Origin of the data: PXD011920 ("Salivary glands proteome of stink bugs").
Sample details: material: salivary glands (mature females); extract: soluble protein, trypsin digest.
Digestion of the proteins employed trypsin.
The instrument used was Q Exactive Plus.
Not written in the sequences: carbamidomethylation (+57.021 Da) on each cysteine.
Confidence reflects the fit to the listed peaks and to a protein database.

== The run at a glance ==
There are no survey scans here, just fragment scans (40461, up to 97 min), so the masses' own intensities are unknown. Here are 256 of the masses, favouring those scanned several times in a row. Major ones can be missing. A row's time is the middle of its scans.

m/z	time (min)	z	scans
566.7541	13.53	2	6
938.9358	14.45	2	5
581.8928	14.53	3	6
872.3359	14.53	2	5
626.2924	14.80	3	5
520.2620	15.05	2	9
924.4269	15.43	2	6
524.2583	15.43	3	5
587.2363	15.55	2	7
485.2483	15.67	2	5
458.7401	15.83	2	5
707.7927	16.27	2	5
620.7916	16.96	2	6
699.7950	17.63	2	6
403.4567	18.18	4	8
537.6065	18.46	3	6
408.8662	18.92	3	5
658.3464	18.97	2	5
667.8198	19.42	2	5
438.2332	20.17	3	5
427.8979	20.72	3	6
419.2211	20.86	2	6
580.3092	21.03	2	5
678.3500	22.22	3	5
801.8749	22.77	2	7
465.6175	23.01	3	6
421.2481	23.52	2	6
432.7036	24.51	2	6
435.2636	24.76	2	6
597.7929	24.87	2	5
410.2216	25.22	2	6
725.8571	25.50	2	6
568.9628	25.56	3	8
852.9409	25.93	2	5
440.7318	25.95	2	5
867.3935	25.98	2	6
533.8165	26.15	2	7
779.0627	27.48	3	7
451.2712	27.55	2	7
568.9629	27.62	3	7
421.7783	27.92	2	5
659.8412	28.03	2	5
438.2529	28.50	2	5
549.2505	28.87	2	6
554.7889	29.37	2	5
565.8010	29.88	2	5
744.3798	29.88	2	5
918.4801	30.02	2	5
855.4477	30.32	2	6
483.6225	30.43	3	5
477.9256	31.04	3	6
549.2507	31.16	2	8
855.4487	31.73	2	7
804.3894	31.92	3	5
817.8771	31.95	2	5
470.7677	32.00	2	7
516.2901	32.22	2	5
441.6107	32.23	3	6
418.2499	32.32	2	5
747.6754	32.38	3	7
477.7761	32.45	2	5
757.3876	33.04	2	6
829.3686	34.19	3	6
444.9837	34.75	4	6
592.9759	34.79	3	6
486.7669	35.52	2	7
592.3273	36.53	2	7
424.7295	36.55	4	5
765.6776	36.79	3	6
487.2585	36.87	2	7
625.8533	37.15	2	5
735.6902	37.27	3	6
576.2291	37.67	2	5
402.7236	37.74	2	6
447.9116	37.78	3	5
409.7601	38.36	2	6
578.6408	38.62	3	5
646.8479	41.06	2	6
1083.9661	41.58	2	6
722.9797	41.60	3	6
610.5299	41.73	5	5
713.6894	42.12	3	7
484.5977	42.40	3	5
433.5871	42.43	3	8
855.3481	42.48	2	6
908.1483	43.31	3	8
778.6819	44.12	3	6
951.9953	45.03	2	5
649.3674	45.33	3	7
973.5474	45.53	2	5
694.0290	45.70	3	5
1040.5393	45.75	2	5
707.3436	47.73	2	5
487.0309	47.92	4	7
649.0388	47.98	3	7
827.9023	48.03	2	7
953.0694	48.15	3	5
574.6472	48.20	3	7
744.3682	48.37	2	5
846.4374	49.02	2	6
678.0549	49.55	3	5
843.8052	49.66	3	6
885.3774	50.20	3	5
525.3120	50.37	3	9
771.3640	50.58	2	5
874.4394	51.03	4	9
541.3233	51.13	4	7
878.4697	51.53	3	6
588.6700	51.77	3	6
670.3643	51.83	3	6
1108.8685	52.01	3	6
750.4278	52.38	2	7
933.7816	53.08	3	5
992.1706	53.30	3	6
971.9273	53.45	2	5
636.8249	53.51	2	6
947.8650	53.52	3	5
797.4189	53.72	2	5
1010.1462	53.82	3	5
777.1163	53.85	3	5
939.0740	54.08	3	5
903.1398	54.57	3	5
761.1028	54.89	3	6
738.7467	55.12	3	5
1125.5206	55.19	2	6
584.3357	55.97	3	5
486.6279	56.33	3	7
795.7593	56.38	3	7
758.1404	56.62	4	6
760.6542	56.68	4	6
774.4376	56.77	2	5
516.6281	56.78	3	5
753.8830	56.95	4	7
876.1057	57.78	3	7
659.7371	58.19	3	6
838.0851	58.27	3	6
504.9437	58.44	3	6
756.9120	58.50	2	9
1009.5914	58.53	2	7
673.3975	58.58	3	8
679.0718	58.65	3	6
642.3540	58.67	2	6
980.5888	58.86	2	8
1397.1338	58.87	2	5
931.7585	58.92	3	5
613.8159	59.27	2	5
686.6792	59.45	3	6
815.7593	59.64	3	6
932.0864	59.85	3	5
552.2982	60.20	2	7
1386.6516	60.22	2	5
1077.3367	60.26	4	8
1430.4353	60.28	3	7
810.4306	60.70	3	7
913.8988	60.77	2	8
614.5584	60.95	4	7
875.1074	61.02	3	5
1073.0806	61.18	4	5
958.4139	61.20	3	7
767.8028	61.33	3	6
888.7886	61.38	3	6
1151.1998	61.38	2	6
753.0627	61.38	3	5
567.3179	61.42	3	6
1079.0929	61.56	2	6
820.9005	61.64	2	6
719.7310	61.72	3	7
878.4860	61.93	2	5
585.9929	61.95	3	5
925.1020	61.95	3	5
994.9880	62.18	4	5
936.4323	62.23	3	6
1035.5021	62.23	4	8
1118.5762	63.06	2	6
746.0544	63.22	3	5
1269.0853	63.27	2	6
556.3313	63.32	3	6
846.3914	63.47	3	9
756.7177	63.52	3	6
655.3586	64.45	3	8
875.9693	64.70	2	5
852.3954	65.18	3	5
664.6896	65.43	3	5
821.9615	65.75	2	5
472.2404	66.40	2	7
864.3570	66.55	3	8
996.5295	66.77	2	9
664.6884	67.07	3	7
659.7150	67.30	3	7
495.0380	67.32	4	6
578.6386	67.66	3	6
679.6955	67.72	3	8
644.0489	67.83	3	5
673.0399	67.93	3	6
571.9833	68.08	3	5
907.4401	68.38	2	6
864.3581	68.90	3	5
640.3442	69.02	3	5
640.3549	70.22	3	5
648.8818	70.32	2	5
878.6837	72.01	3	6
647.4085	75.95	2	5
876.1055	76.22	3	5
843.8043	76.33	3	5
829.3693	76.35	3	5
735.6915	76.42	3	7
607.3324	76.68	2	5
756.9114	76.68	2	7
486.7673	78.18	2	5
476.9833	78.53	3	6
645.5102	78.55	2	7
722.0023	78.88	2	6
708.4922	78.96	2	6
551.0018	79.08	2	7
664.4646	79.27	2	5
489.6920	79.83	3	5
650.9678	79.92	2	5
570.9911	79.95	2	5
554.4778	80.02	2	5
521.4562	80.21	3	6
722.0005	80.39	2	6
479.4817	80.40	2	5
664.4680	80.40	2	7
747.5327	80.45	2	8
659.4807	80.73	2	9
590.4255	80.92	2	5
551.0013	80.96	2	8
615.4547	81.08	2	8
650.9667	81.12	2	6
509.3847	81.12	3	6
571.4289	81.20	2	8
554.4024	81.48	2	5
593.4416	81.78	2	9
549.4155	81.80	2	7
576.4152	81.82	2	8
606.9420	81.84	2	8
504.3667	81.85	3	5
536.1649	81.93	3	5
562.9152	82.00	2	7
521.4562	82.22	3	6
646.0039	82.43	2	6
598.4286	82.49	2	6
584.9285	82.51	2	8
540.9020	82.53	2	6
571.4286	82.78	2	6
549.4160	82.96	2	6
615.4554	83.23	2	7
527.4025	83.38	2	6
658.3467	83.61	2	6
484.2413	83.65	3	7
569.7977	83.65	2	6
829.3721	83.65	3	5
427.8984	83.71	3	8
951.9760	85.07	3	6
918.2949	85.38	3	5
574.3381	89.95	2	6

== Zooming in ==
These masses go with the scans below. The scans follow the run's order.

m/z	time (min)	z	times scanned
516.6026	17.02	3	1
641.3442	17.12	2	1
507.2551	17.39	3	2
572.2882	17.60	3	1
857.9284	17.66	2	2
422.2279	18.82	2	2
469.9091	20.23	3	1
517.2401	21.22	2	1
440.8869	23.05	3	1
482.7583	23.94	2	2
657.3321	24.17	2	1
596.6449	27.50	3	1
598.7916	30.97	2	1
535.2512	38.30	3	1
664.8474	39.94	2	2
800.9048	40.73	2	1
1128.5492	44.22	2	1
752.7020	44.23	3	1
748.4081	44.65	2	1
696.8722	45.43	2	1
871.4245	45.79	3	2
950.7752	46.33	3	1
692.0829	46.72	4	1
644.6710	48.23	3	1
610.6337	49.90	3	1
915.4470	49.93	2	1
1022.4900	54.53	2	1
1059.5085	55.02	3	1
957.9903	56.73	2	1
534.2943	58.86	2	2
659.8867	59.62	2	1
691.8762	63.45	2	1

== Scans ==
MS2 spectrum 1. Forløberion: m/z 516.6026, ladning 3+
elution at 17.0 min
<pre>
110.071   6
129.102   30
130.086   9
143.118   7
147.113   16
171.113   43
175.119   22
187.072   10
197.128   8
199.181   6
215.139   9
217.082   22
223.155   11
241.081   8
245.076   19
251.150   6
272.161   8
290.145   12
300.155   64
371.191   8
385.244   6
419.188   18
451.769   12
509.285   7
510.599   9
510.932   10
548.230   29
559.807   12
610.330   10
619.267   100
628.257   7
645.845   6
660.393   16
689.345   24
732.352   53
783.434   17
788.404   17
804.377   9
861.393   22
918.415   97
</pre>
Call: QEATTN(deam)NKGEITLK
Posterior probability: 0.85
Other possibilities: QEATTNN(deam)KGEITLK [0.10]
Interpreted peaks (first sequence): y1 +K (147.113) | y6 (660.393) | y8++ +NK (451.769) | y9++ +N(deam) (509.285) | y10++ +T (559.807) | y11++ +T (610.330) | y12++ +A (645.845) | y1-H2O (129.102) | y1-NH3 (130.086) | b2-NH3 (241.081) | b6-H2O (628.257) | prec-H2O+++ (510.599) | prec-H2O+++ 13C (510.932)

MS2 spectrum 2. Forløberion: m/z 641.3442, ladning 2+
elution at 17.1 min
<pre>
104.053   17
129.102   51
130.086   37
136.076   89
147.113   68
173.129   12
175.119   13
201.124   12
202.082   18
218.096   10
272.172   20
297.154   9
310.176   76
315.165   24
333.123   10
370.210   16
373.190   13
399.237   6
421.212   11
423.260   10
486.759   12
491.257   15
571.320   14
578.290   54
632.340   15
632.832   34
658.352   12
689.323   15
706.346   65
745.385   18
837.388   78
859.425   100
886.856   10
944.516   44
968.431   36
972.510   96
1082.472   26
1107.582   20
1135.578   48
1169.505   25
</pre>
Call: RLETASSNLYK
Posterior probability: 0.99
Interpreted peaks: y1 +K (147.113) | y2 +Y (310.176) | y3 +L (423.260) | b3 +RLE (399.237) | b5 +TA (571.320) | b6 +S (658.352) | b7 +S (745.385) | b8 +N (859.425) | b9 +L (972.510) | b9++ (486.759) | b10 +Y (1135.578) | y1-H2O (129.102) | y1-NH3 (130.086) | b8-H2O++ (421.212) | a9 (944.516) | a10 (1107.582) | prec-H2O++ (632.340) | prec-NH3++ (632.832) | int. SN (202.082) | immonium Y (136.076)
Looks chimeric with: ISNMMQSSTQR, charge 2, m/z 641.80; its peaks: y1 (175.119) | b2 (201.124) | b3 (315.165) | y4 (491.257) | y5 (578.290) | y6 (706.346) | y7 (837.388) | y8 (968.431) | y9 (1082.472) | y10 (1169.505)

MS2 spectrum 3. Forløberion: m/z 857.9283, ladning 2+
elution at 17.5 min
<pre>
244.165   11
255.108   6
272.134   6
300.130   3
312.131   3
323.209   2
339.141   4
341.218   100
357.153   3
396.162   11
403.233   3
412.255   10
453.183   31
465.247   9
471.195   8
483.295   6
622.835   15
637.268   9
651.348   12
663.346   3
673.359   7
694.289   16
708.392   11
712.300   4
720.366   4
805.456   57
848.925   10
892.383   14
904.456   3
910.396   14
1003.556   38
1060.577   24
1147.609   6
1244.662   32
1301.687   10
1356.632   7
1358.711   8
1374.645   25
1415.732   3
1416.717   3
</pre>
Call: GGGGAGGGPSGPTPPGAAAPPK
Posterior probability: 0.99
Interpreted peaks: y2 +PK (244.165) | y3 +P (341.218) | y4 +A (412.255) | y5 +A (483.295) | y9 (805.456) | y11 +PT (1003.556) | y12 +G (1060.577) | y13 +S (1147.609) | y14 +P (1244.662) | y14++ (622.835) | y15 +G (1301.687) | y15++ (651.348) | y16 +G (1358.711) | y17 +G (1415.732) | b5 (300.130) | b6 +G (357.153) | b8 +GG (471.195) | b11 +PSG (712.300) | b13 +PT (910.396) | b19 (1374.645) | y3-H2O (323.209) | b6-H2O (339.141) | b7-H2O (396.162) | b8-H2O (453.183) | b10-H2O (637.268) | b11-H2O (694.289) | b13-H2O (892.383) | b19-H2O (1356.632) | a5 (272.134) | prec-H2O++ (848.925) | int. PPGAAA (465.247)

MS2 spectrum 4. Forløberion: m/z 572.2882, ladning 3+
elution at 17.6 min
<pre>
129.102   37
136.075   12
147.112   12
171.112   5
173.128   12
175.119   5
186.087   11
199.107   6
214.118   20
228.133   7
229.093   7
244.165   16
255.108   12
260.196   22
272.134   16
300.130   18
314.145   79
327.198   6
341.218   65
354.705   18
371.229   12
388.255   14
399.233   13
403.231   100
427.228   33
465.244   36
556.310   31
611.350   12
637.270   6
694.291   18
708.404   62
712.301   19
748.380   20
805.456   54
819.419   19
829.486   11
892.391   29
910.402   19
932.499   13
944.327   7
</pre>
The same neutral mass as scan 3, at another charge and at about the same time. Recurring here: scan 3's b5, b11, b13, y2, y3 and y9.
Call: GGGGAGGGPSGPTPPGAAAPPK
Posterior probability: 0.90
Interpreted peaks: y1 +K (147.112) | y2 +P (244.165) | y3 +P (341.218) | y3++ (171.112) | y7 (611.350) | y8 +P (708.404) | y8++ (354.705) | y9 +P (805.456) | y9++ (403.231) | b4 (229.093) | b5 +A (300.130) | b11 (712.301) | b13 +PT (910.402) | y1-H2O (129.102) | b10-H2O (637.270) | b11-H2O (694.291) | b13-H2O (892.391) | a5 (272.134) | int. GGA (186.087) | int. PT (199.107) | int. AAA (214.118) | int. PPGAAA (465.244)

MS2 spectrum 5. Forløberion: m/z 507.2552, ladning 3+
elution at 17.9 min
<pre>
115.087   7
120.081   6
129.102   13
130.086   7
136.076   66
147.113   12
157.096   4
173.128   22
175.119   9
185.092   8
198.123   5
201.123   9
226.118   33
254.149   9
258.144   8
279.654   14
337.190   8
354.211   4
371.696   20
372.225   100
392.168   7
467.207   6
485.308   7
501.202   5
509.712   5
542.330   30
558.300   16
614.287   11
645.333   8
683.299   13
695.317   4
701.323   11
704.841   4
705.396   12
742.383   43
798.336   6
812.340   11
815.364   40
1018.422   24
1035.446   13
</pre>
Call: LNRDDSNYGIPQK
Posterior probability: 0.99
Interpreted peaks: y1 +K (147.113) | y3 +PQ (372.225) | y4 +I (485.308) | y5 +G (542.330) | y6 +Y (705.396) | b5 (614.287) | b6 +S (701.323) | b7 +N (815.364) | b9 +YG (1035.446) | y1-H2O (129.102) | y1-NH3 (130.086) | y2-NH3 (258.144) | y3-H2O (354.211) | y12-NH3++ (695.317) | b7-NH3 (798.336) | b9-NH3 (1018.422) | b9-NH3++ (509.712) | int. PQ-CO (198.123) | int. PQ (226.118) | int. NRDD (501.202) | immonium Y (136.076)

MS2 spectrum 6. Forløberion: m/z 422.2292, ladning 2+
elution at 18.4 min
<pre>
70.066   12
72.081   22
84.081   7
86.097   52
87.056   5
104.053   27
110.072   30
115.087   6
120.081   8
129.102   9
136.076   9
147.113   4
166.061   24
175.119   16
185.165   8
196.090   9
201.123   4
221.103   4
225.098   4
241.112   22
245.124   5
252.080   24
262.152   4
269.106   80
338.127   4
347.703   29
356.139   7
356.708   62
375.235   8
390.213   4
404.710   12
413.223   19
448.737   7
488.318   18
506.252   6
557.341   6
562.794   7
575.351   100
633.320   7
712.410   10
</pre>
Call: MHSLLSR
Posterior probability: 0.99
Interpreted peaks: y1 +R (175.119) | y2 +S (262.152) | y3 +L (375.235) | y4 +L (488.318) | y5 +S (575.351) | y6 +H (712.410) | y6++ (356.708) | b2 +MH (269.106) | b3 +S (356.139) | y2-NH3 (245.124) | y5-H2O (557.341) | y6-H2O++ (347.703) | b3-H2O (338.127) | a2 (241.112) | prec-H2O++ (413.223) | int. SL (201.123) | int. HS (225.098) | immonium L/I (86.097) | immonium M (104.053) | immonium H (110.072)

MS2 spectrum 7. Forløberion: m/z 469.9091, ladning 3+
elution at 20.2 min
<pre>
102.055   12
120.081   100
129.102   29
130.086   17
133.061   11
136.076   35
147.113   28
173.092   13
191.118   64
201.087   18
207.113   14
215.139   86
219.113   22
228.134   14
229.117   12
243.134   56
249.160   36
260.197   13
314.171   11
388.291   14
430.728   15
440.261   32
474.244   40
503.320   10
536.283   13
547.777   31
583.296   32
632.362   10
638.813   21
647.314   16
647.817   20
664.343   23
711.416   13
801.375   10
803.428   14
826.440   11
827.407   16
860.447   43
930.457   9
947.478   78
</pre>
Call: IEAFSGGNEDKLK
Posterior probability: 0.99
Interpreted peaks: y1 +K (147.113) | y2 +L (260.197) | y3 +K (388.291) | y4 +D (503.320) | y5 +E (632.362) | y7 +GN (803.428) | y8 +G (860.447) | y8++ (430.728) | y9 +S (947.478) | y9++ (474.244) | y10++ +F (547.777) | y11++ +A (583.296) | y12++ +E (647.817) | b2 +IE (243.134) | b3 +A (314.171) | y1-H2O (129.102) | y1-NH3 (130.086) | y9-NH3 (930.457) | y12-H2O++ (638.813) | a2 (215.139) | int. EA-CO (173.092) | int. AF-CO (191.118) | int. EA (201.087) | int. AF (219.113) | immonium E (102.055) | immonium F (120.081)

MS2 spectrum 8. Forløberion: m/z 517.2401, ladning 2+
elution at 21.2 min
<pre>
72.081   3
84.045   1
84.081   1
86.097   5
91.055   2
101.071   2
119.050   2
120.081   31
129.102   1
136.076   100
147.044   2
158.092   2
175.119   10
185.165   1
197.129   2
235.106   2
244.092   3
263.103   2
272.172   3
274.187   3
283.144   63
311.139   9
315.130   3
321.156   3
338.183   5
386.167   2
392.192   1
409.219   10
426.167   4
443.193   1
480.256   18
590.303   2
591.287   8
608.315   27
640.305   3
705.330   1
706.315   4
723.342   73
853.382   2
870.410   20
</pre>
Call: YFDQAAYR
Posterior probability: 0.99
Interpreted peaks: y1 +R (175.119) | y2 +Y (338.183) | y3 +A (409.219) | y4 +A (480.256) | y5 +Q (608.315) | y6 +D (723.342) | y7 +F (870.410) | b2 +YF (311.139) | b3 +D (426.167) | y1-NH3 (158.092) | y2-NH3 (321.156) | y3-NH3 (392.192) | y5-NH3 (591.287) | y6-H2O (705.330) | y6-NH3 (706.315) | y7-NH3 (853.382) | a2 (283.144) | int. AY (235.106) | int. DQ (244.092) | int. FD (263.103) | int. DQA (315.130) | int. DQAA (386.167) | immonium Q-NH3 (84.045) | immonium Q (101.071) | immonium F (120.081) | immonium Y (136.076)

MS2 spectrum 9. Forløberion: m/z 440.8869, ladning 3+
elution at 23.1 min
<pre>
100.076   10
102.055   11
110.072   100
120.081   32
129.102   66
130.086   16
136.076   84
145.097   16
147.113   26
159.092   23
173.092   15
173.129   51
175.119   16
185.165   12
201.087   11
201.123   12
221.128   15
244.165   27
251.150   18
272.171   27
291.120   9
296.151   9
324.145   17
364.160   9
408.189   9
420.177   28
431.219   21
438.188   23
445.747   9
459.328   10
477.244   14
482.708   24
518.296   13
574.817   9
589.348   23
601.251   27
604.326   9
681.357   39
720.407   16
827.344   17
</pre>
Call: HWNYPEHLPK
Posterior probability: 0.99
Interpreted peaks: y1 +K (147.113) | y2 +P (244.165) | y6 (720.407) | b2 +HW (324.145) | b3 +N (438.188) | b4 +Y (601.251) | b6 +PE (827.344) | b7++ +H (482.708) | y1-H2O (129.102) | y1-NH3 (130.086) | b3-H2O (420.177) | a2 (296.151) | int. HL (251.150) | int. PEH (364.160) | int. PEHL (477.244) | immonium E (102.055) | immonium H (110.072) | immonium Y (136.076) | immonium W (159.092)

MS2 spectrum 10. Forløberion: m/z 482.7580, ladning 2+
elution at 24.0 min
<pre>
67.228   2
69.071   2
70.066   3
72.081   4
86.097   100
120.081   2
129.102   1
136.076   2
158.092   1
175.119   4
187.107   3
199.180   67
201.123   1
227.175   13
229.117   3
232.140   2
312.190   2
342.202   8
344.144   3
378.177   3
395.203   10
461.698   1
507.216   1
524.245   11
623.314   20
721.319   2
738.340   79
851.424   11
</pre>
Call: IIDVEYGR
Posterior probability: 0.99
Interpreted peaks: y1 +R (175.119) | y2 +G (232.140) | y3 +Y (395.203) | y4 +E (524.245) | y5 +V (623.314) | y6 +D (738.340) | y7 +I (851.424) | b2 +II (227.175) | b3 +D (342.202) | y1-NH3 (158.092) | y3-NH3 (378.177) | y4-NH3 (507.216) | y6-NH3 (721.319) | a2 (199.180) | int. ID-CO (201.123) | int. ID (229.117) | int. DVE (344.144) | immonium V (72.081) | immonium L/I (86.097) | immonium Y (136.076)

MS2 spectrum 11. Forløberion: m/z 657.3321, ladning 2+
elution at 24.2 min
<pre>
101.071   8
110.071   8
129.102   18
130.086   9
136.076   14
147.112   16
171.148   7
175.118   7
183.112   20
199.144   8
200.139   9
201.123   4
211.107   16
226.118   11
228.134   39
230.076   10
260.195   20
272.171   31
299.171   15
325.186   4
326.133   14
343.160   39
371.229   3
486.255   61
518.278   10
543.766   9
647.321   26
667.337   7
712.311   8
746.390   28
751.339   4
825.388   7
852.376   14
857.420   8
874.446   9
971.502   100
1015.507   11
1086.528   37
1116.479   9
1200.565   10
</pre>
Call: LNDPQVEEELK
Posterior probability: 0.99
Interpreted peaks: y1 +K (147.112) | y2 +L (260.195) | y4 +EE (518.278) | y5 +E (647.321) | y6 +V (746.390) | y7 +Q (874.446) | y8 +P (971.502) | y8++ (486.255) | y9 +D (1086.528) | y9++ (543.766) | y10 +N (1200.565) | b2 +LN (228.134) | b3 +D (343.160) | b6 +PQV (667.337) | y1-H2O (129.102) | y1-NH3 (130.086) | y3-H2O (371.229) | y7-NH3 (857.420) | b2-NH3 (211.107) | b3-NH3 (326.133) | a2 (200.139) | int. PQ (226.118) | int. ND (230.076) | int. PQV (325.186) | int. PQVEEE (712.311) | immonium Q (101.071)

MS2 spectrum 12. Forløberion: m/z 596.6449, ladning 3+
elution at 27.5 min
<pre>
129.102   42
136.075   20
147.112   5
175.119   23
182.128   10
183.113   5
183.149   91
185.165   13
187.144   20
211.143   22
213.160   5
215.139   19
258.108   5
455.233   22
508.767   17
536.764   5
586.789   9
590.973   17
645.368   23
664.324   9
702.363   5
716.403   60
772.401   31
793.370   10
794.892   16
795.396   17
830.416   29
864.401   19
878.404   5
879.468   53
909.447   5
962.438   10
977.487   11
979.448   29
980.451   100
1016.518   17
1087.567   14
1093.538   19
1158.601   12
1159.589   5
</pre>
Call: KADAMLAAHYASQAALR
Posterior probability: 0.99
Interpreted peaks: y1 +R (175.119) | y6 (645.368) | y7 +A (716.403) | y8 +Y (879.468) | y9 +H (1016.518) | y9++ (508.767) | y10 +A (1087.567) | y11 +A (1158.601) | y15++ (794.892) | y16++ +A (830.416) | b8 (772.401) | b9++ +H (455.233) | b10++ +Y (536.764) | b2-H2O (182.128) | b2-NH3 (183.113) | prec-NH3+++ (590.973) | int. ADA (258.108) | immonium Y (136.075) | y15++ 13C (795.396)

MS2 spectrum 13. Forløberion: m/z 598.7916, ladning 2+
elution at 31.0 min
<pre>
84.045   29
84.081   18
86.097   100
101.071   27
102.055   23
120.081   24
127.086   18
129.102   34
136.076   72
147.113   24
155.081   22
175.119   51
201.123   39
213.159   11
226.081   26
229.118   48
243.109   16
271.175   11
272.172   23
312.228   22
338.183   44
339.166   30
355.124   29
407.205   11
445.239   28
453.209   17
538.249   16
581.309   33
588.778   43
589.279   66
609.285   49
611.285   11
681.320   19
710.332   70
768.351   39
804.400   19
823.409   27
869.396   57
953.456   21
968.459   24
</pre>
Call: LDVTSIDDYR
Posterior probability: 0.99
Interpreted peaks: y1 +R (175.119) | y2 +Y (338.183) | y3 +D (453.209) | y5 +ID (681.320) | y6 +S (768.351) | y7 +T (869.396) | y8 +V (968.459) | b2 +LD (229.118) | a2 (201.123) | immonium L/I (86.097) | immonium Y (136.076)

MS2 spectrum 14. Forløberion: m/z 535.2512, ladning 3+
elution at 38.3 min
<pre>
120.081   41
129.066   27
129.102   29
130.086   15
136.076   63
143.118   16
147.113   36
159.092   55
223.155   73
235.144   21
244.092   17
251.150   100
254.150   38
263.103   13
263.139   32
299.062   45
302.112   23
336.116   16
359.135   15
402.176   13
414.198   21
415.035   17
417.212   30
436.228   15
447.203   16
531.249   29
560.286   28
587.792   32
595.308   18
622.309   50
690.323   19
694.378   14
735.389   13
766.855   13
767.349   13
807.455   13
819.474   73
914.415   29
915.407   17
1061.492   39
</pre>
Call: AGDWIFSHADELDK
Posterior probability: 0.99
Interpreted peaks: y1 +K (147.113) | y7++ (414.198) | y9 +FS (1061.492) | y9++ (531.249) | y10++ +I (587.792) | y13++ +GDW (766.855) | b2 +AG (129.066) | b3 +D (244.092) | b6 +WIF (690.323) | b8 +SH (914.415) | y1-H2O (129.102) | y1-NH3 (130.086) | int. GDW (359.135) | immonium F (120.081) | immonium W (159.092)

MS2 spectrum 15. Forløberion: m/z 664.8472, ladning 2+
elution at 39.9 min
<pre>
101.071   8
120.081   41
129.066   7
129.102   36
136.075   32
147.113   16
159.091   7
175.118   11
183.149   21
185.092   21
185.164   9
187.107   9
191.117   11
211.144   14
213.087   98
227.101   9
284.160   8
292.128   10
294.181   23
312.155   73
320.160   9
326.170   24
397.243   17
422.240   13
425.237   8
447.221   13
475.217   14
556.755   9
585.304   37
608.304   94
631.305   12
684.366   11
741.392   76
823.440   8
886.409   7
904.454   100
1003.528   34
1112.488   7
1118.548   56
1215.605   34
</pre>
Call: IPDVYGVYQFK
Posterior probability: 0.99
Interpreted peaks: y1 +K (147.113) | y2 +F (294.181) | y3 +Q (422.240) | y4 +Y (585.304) | y5 +V (684.366) | y6 +G (741.392) | y7 +Y (904.454) | y8 +V (1003.528) | y9 +D (1118.548) | y10 +P (1215.605) | y10++ (608.304) | b2 +IP (211.144) | b3 +D (326.170) | b4 +V (425.237) | y1-H2O (129.102) | a2 (183.149) | a4 (397.243) | int. PD-CO (185.092) | int. PD (213.087) | int. YQ (292.128) | int. PDV (312.155) | int. VYG (320.160) | int. PDVY (475.217) | int. PDVYGV (631.305) | immonium Q (101.071) | immonium F (120.081) | immonium Y (136.075)

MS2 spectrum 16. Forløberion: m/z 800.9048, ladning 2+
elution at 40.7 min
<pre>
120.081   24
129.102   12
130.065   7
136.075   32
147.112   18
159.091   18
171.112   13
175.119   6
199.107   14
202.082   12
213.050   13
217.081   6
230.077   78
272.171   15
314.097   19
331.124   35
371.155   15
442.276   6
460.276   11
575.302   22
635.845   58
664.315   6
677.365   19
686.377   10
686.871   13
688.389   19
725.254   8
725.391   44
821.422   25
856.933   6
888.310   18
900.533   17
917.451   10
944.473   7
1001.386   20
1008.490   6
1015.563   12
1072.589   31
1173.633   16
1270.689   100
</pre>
Call: NDTPTGDVLLDEALK
Posterior probability: 0.99
Interpreted peaks: y1 +K (147.112) | y4 +EAL (460.276) | y5 +D (575.302) | y6 +L (688.389) | y8 +VL (900.533) | y9 +D (1015.563) | y10 +G (1072.589) | y11 +T (1173.633) | y12 +P (1270.689) | y12++ (635.845) | y13++ +T (686.377) | b2 +ND (230.077) | b3 +T (331.124) | y1-H2O (129.102) | y13-H2O++ (677.365) | b2-NH3 (213.050) | b3-NH3 (314.097) | b10-H2O (1008.490) | a2 (202.082) | int. TP-CO (171.112) | int. TP (199.107) | int. DT (217.081) | int. PTGD (371.155)

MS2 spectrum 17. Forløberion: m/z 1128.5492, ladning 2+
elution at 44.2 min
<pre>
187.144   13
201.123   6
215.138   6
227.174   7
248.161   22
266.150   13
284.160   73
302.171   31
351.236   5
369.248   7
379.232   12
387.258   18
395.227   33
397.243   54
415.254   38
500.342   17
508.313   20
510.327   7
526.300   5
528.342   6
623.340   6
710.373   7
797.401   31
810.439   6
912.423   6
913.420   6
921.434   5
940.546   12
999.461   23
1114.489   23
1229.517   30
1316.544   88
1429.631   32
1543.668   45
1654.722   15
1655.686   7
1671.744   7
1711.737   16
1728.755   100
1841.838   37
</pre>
Call: LSTILGQNLSDDSDSSDLFTK
Posterior probability: 0.99
Interpreted peaks: y2 +TK (248.161) | y3 +F (395.227) | y4 +L (508.313) | y5 +D (623.340) | y6 +S (710.373) | y7 +S (797.401) | y8 +D (912.423) | y9 +S (999.461) | y10 +D (1114.489) | y11 +D (1229.517) | y12 +S (1316.544) | y13 +L (1429.631) | y14 +N (1543.668) | y15 +Q (1671.744) | y16 +G (1728.755) | y17 +L (1841.838) | y17++ (921.434) | b2 +LS (201.123) | b3 +T (302.171) | b4 +I (415.254) | b5 +L (528.342) | b9 (940.546) | y15-NH3 (1654.722) | y16-NH3 (1711.737) | b3-H2O (284.160) | b4-H2O (397.243) | b5-H2O (510.327) | b8-NH3 (810.439) | a4 (387.258) | a5 (500.342) | int. TI-CO (187.144) | int. TI (215.138) | int. IL (227.174) | y8 13C (913.420)

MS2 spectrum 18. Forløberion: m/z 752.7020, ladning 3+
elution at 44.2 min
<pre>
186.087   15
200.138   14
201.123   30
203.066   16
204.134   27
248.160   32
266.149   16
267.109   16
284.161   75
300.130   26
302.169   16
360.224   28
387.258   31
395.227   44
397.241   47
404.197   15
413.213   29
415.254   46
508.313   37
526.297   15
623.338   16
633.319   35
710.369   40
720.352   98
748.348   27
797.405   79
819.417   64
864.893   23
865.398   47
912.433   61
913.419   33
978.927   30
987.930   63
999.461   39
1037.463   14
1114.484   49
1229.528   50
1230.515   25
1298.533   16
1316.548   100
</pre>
The same neutral mass as scan 17, in a different charge state and at about the same time. The peaks in common include that scan's y5, y6, y7, y8, y9, y10, y11 and y12.
Call: LSTILGQNLSDDSDSSDLFTK
Posterior probability: 0.99
Interpreted peaks: y2 +TK (248.160) | y3 +F (395.227) | y4 +L (508.313) | y5 +D (623.338) | y6 +S (710.369) | y7 +S (797.405) | y8 +D (912.433) | y9 +S (999.461) | y10 +D (1114.484) | y11 +D (1229.528) | y12 +S (1316.548) | y16++ (864.893) | b2 +LS (201.123) | b3 +T (302.169) | b4 +I (415.254) | y12-H2O (1298.533) | b3-H2O (284.161) | b4-H2O (397.241) | a4 (387.258) | int. GQ (186.087) | int. SD (203.066) | int. GQN (300.130) | int. LGQN (413.213) | y16++ 13C (865.398)

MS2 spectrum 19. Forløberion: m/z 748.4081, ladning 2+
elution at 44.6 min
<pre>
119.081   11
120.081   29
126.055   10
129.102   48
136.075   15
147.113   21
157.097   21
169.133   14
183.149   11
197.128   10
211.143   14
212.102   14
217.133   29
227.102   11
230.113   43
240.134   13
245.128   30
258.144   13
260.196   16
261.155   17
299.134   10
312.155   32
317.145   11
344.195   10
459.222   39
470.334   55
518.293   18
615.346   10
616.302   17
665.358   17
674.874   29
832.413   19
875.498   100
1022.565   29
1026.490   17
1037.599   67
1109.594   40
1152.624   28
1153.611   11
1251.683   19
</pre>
Call: FPVDPNNLEPLIK
Posterior probability: 0.99
Interpreted peaks: y1 +K (147.113) | y2 +I (260.196) | y4 +PL (470.334) | y9 (1037.599) | y10 +D (1152.624) | y11 +V (1251.683) | y12++ +P (674.874) | b2 +FP (245.128) | b3 +V (344.195) | b4 +D (459.222) | b9 (1026.490) | y1-H2O (129.102) | a2 (217.133) | int. PV-CO (169.133) | int. PL-CO (183.149) | int. PV (197.128) | int. PL (211.143) | int. PN (212.102) | int. EP (227.102) | int. PVD (312.155) | immonium F (120.081)

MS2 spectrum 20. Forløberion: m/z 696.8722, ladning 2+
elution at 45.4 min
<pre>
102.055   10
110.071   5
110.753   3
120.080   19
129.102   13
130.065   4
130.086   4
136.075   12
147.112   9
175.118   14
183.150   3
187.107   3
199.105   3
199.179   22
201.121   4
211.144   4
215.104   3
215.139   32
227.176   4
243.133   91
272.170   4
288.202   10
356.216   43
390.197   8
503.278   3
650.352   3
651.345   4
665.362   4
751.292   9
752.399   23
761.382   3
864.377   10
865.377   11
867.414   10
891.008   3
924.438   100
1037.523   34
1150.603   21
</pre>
Call: LELIGDSFTELR
Posterior probability: 0.99
Interpreted peaks: y1 +R (175.118) | y2 +L (288.202) | y5 +FTE (665.362) | y6 +S (752.399) | y7 +D (867.414) | y8 +G (924.438) | y9 +I (1037.523) | y10 +L (1150.603) | b2 +LE (243.133) | b3 +L (356.216) | a2 (215.139) | int. LI-CO (199.179) | int. LI (227.176) | immonium E (102.055) | immonium F (120.080)

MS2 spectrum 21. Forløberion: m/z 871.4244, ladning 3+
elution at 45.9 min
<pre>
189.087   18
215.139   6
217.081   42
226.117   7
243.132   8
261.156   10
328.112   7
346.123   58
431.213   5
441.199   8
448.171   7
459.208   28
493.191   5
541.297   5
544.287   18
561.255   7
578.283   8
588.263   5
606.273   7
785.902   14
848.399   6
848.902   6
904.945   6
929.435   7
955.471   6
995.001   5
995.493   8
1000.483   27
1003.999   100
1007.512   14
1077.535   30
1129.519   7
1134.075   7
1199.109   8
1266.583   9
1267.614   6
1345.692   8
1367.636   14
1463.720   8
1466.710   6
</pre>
Call: SEELFPTLSAAVTHEPASSNPWNK
Posterior probability: 0.99
Interpreted peaks: y2 +NK (261.156) | y4 +PW (544.287) | y9 (1000.483) | y10 +E (1129.519) | y11 +H (1266.583) | y12 +T (1367.636) | y13 +V (1466.710) | y16++ +SAA (848.399) | y17++ +L (904.945) | y18++ +T (955.471) | y19++ +P (1003.999) | y20++ +F (1077.535) | y21++ +L (1134.075) | b2 +SE (217.081) | b3 +E (346.123) | b4 +L (459.208) | b5 +F (606.273) | y19-H2O++ (995.001) | y19-NH3++ (995.493) | b3-H2O (328.112) | b4-H2O (441.199) | b5-H2O (588.263) | a2 (189.087) | a4 (431.213) | a5 (578.283) | int. TL (215.139) | int. EL (243.132) | int. PTLSAA (541.297) | y16++ 13C (848.902)

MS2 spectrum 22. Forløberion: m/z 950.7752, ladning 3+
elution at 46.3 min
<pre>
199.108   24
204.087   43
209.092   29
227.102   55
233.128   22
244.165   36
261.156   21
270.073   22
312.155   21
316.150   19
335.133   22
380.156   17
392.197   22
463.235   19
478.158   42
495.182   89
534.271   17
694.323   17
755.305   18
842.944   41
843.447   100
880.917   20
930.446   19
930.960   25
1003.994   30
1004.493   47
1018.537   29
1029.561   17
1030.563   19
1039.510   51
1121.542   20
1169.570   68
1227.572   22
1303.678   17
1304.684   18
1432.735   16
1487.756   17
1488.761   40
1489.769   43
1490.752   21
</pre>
Call: EPGNDPYAFVDFTNHQGAATALAAMNK
Posterior probability: 0.90
Interpreted peaks: y2 +NK (261.156) | y3 +M (392.197) | y4 +A (463.235) | y5 +A (534.271) | y11 (1018.537) | y17++ (880.917) | y19++ +FV (1003.994) | y20++ +A (1039.510) | y22++ +PY (1169.570) | b2 +EP (227.102) | b2-H2O (209.092) | b4-H2O (380.156) | b5-H2O (495.182) | b7-H2O (755.305) | a2 (199.108) | y19++ 13C (1004.493)

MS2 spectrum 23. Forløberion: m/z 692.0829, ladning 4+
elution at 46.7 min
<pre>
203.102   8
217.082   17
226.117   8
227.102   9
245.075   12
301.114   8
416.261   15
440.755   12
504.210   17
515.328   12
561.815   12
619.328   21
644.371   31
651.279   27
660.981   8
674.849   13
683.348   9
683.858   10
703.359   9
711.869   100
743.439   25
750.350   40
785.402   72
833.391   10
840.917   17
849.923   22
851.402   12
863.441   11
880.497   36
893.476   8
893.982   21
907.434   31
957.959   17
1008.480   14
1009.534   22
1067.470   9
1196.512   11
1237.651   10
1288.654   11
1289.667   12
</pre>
Call: DKEMFVTTDEFGQDLEHVEVLQR
Posterior probability: 0.99
Interpreted peaks: y3 +LQR (416.261) | y4 +V (515.328) | y5 +E (644.371) | y6 +V (743.439) | y7 +H (880.497) | y7++ (440.755) | y8 +E (1009.534) | y9++ +L (561.815) | y10 +D (1237.651) | y10++ (619.328) | y12++ +GQ (711.869) | y13++ +F (785.402) | y14++ +E (849.923) | y15++ +D (907.434) | y16++ +T (957.959) | y17++ +T (1008.480) | b4 (504.210) | b5 +F (651.279) | b6 +V (750.350) | b7 +T (851.402) | b9 +TD (1067.470) | b10 +E (1196.512) | y11-NH3++ (674.849) | y12-NH3++ (703.359) | y14-H2O++ (840.917) | b2-H2O (226.117) | b2-NH3 (227.102) | b7-H2O (833.391) | int. TT (203.102) | int. TD (217.082) | int. DE (245.075) | int. GQD (301.114)

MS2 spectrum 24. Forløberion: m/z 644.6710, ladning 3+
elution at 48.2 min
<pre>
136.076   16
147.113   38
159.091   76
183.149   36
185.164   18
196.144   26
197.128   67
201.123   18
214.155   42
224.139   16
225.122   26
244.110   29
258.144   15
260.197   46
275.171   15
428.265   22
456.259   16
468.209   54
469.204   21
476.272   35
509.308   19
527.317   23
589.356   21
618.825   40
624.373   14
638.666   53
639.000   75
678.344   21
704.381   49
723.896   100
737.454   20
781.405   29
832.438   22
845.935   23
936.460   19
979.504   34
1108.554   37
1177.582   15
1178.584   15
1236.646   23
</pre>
Call: QLEDPIKEFQDISELK
Posterior probability: 0.99
Interpreted peaks: y1 +K (147.113) | y2 +L (260.197) | y4 +SE (476.272) | y5 +I (589.356) | y6 +D (704.381) | y7 +Q (832.438) | y8 +F (979.504) | y9 +E (1108.554) | y10 +K (1236.646) | y10++ (618.825) | y12++ +PI (723.896) | y13++ +D (781.405) | y14++ +E (845.935) | b2-H2O (224.139) | b2-NH3 (225.122) | b4-H2O (468.209) | b6-H2O (678.344) | b8-NH3 (936.460) | a2 (214.155) | prec-H2O+++ (638.666) | prec-NH3+++ (639.000) | int. IS (201.123) | int. KE (258.144)

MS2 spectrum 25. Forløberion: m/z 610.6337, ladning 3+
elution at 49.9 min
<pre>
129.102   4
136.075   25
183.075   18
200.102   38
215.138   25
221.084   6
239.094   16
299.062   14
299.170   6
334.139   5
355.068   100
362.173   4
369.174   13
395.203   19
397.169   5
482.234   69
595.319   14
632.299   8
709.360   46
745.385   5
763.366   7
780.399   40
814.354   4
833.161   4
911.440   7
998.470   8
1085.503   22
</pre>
Call: AQVFDALSSMANISGYR
Posterior probability: 0.99
Interpreted peaks: y3 +GYR (395.203) | y4 +S (482.234) | y5 +I (595.319) | y6 +N (709.360) | y7 +A (780.399) | y8 +M (911.440) | y9 +S (998.470) | y10 +S (1085.503) | b2 +AQ (200.102) | b3 +V (299.170) | b6 +FDA (632.299) | b7 +L (745.385) | y7-NH3 (763.366) | b2-NH3 (183.075) | int. FDA (334.139) | int. VFD (362.173) | immonium Y (136.075)

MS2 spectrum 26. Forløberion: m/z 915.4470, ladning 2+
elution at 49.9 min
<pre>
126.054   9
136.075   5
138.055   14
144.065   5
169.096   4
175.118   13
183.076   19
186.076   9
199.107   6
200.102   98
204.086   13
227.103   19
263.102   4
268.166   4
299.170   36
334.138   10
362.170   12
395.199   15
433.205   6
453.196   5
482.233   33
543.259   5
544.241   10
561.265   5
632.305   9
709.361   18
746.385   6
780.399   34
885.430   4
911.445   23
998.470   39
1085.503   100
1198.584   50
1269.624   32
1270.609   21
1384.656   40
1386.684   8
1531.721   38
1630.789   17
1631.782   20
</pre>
Same neutral mass as scan 25, in a different charge state and at about the same time. Shared peaks include scan 25's b6, y3, y4, y6, y7, y8, y9 and y10.
Call: AQVFDALSSMANISGYR
Posterior probability: 0.99
Interpreted peaks: y1 +R (175.118) | y3 +GY (395.199) | y4 +S (482.233) | y6 +NI (709.361) | y7 +A (780.399) | y8 +M (911.445) | y9 +S (998.470) | y10 +S (1085.503) | y10++ (543.259) | y11 +L (1198.584) | y12 +A (1269.624) | y13 +D (1384.656) | y14 +F (1531.721) | y15 +V (1630.789) | b2 +AQ (200.102) | b3 +V (299.170) | b5 +FD (561.265) | b6 +A (632.305) | b2-NH3 (183.076) | b5-NH3 (544.241) | int. FD (263.102) | int. FDA (334.138) | int. VFD (362.170) | int. VFDA (433.205) | immonium Y (136.075) | y15 13C (1631.782)

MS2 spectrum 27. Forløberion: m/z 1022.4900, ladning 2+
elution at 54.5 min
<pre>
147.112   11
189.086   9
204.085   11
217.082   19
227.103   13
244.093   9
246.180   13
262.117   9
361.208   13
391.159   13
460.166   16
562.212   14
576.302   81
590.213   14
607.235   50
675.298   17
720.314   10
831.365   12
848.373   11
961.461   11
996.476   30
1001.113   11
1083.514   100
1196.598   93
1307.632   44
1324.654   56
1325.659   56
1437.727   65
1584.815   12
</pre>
Call: SEENFLQLSCFISQDVK
Posterior probability: 0.99
Interpreted peaks: y1 +K (147.112) | y2 +V (246.180) | y3 +D (361.208) | y5 +SQ (576.302) | y8 +CFI (996.476) | y9 +S (1083.514) | y10 +L (1196.598) | y11 +Q (1324.654) | y12 +L (1437.727) | y13 +F (1584.815) | b2 +SE (217.082) | b4 +EN (460.166) | b5 +F (607.235) | b6 +L (720.314) | b7 +Q (848.373) | b8 +L (961.461) | y11-NH3 (1307.632) | b5-NH3 (590.213) | a2 (189.086) | int. EN (244.093) | int. NF (262.117) | int. ENF (391.159) | y11 13C (1325.659)

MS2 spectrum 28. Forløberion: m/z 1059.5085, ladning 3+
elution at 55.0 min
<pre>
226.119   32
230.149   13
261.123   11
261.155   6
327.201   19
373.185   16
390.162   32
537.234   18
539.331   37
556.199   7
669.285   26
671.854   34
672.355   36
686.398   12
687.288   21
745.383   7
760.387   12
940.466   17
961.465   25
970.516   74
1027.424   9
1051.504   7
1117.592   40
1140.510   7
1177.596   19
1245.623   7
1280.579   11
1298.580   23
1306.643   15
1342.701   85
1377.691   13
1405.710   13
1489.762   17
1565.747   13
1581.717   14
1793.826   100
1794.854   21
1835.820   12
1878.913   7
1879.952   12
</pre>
Call: GGGGDTELPNEISAPYEFPQFPIEQIENK
Posterior probability: 0.90
Interpreted peaks: y2 +NK (261.155) | y6 (760.387) | y8 +PI (970.516) | y9 +F (1117.592) | y10 +Q (1245.623) | y11 +P (1342.701) | y11++ (671.854) | y12 +F (1489.762) | y12++ (745.383) | y15 +PYE (1878.913) | b8 (687.288) | b11 +PNE (1027.424) | b12 +I (1140.510) | b14 +SA (1298.580) | b7-H2O (556.199) | b8-H2O (669.285) | b14-H2O (1280.579) | int. PQ (226.119) | int. PY (261.123) | int. FPQ (373.185) | int. PYE (390.162) | int. PYEF (537.234) | y11++ 13C (672.355)

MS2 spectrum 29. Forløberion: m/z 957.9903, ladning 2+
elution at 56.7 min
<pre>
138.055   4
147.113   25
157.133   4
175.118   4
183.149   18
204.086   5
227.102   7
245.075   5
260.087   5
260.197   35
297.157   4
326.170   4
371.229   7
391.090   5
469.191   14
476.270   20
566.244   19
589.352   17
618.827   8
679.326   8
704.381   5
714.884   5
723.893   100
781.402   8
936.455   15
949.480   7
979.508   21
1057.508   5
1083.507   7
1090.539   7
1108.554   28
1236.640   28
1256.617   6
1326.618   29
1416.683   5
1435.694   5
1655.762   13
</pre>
Compared with scan 24, the neutral mass is about 17.03 Da lighter. Shared peaks include scan 24's y5, y6, y8, y9, y10, y10++, y12++ and y13++.
Call: (pyro)-QLEDPIKEFQDISELK
Posterior probability: 0.99
Interpreted peaks: y1 +K (147.113) | y2 +L (260.197) | y4 +SE (476.270) | y5 +I (589.352) | y6 +D (704.381) | y8 +FQ (979.508) | y9 +E (1108.554) | y10 +K (1236.640) | y10++ (618.827) | y12++ +PI (723.893) | y13++ +D (781.402) | b4 (469.191) | b5 +P (566.244) | b6 +I (679.326) | b8 +KE (936.455) | b11 +FQD (1326.618) | b14 +ISE (1655.762) | y3-H2O (371.229) | y9-H2O (1090.539) | y12-H2O++ (714.884) | a3 (326.170) | prec-NH3++ (949.480) | int. ED (245.075)

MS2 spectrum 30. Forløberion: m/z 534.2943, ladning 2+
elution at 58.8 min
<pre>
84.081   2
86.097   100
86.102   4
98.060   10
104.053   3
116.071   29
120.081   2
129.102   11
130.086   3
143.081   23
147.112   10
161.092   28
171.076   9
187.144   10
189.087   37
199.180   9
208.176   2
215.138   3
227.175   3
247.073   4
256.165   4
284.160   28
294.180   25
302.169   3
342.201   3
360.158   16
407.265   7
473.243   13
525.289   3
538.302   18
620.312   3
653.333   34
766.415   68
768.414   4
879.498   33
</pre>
Call: STLLDMLFK
Posterior probability: 0.99
Interpreted peaks: y1 +K (147.112) | y2 +F (294.180) | y3 +L (407.265) | y4 +M (538.302) | y5 +D (653.333) | y6 +L (766.415) | y7 +L (879.498) | b2 +ST (189.087) | b3 +L (302.169) | y1-H2O (129.102) | y1-NH3 (130.086) | b2-H2O (171.076) | b3-H2O (284.160) | a2 (161.092) | prec-H2O++ (525.289) | int. TL-CO (187.144) | int. LL-CO (199.180) | int. TL (215.138) | int. LL (227.175) | int. DM (247.073) | int. LLD (342.201) | int. LDM (360.158) | int. LLDM (473.243) | immonium K-NH3 (84.081) | immonium L/I (86.097) | immonium M (104.053) | immonium F (120.081)

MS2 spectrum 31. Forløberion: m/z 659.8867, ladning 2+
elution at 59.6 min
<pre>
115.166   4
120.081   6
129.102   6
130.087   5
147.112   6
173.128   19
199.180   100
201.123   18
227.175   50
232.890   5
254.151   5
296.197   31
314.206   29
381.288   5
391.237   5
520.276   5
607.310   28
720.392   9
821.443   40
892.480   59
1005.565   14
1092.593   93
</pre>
Call: unknown

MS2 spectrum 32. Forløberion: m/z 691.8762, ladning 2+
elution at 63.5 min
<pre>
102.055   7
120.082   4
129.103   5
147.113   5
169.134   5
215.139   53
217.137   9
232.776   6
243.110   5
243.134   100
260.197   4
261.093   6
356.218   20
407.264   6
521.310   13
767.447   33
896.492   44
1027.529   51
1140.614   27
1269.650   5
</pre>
Call: LEIMEFVNFLK
Posterior probability: 0.75
Other possibilities: IEIMEFVNFLK [0.25]
Interpreted peaks (first sequence): y1 +K (147.113) | y2 +L (260.197) | y3 +F (407.264) | y4 +N (521.310) | y6 +FV (767.447) | y7 +E (896.492) | y8 +M (1027.529) | y9 +I (1140.614) | y10 +E (1269.650) | b2 +LE (243.134) | b3 +I (356.218) | y1-H2O (129.103) | a2 (215.139) | int. ME (261.093) | immonium E (102.055) | immonium F (120.082)

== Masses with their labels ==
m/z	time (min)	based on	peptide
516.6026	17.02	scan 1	QEATTN(deam)NKGEITLK (site uncertain)
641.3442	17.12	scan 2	RLETASSNLYK
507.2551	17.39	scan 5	LNRDDSNYGIPQK
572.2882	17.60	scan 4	GGGGAGGGPSGPTPPGAAAPPK
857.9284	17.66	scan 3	GGGGAGGGPSGPTPPGAAAPPK
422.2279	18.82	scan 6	MHSLLSR
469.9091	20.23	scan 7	IEAFSGGNEDKLK
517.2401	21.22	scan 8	YFDQAAYR
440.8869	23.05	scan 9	HWNYPEHLPK
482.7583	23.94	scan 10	IIDVEYGR
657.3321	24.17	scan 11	LNDPQVEEELK
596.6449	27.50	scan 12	KADAMLAAHYASQAALR
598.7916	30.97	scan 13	LDVTSIDDYR
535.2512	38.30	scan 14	AGDWIFSHADELDK
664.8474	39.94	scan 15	IPDVYGVYQFK
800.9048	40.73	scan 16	NDTPTGDVLLDEALK
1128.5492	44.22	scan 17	LSTILGQNLSDDSDSSDLFTK
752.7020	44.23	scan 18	LSTILGQNLSDDSDSSDLFTK
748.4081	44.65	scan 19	FPVDPNNLEPLIK
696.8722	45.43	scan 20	LELIGDSFTELR
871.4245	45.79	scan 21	SEELFPTLSAAVTHEPASSNPWNK
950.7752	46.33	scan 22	EPGNDPYAFVDFTNHQGAATALAAMNK
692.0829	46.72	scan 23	DKEMFVTTDEFGQDLEHVEVLQR
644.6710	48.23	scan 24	QLEDPIKEFQDISELK
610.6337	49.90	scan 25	AQVFDALSSMANISGYR
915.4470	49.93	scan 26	AQVFDALSSMANISGYR
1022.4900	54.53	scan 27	SEENFLQLSCFISQDVK
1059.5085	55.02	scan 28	GGGGDTELPNEISAPYEFPQFPIEQIENK
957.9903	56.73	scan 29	(pyro)-QLEDPIKEFQDISELK
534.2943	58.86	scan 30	STLLDMLFK
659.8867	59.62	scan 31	unassigned
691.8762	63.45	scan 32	LEIMEFVNFLK (I or L uncertain)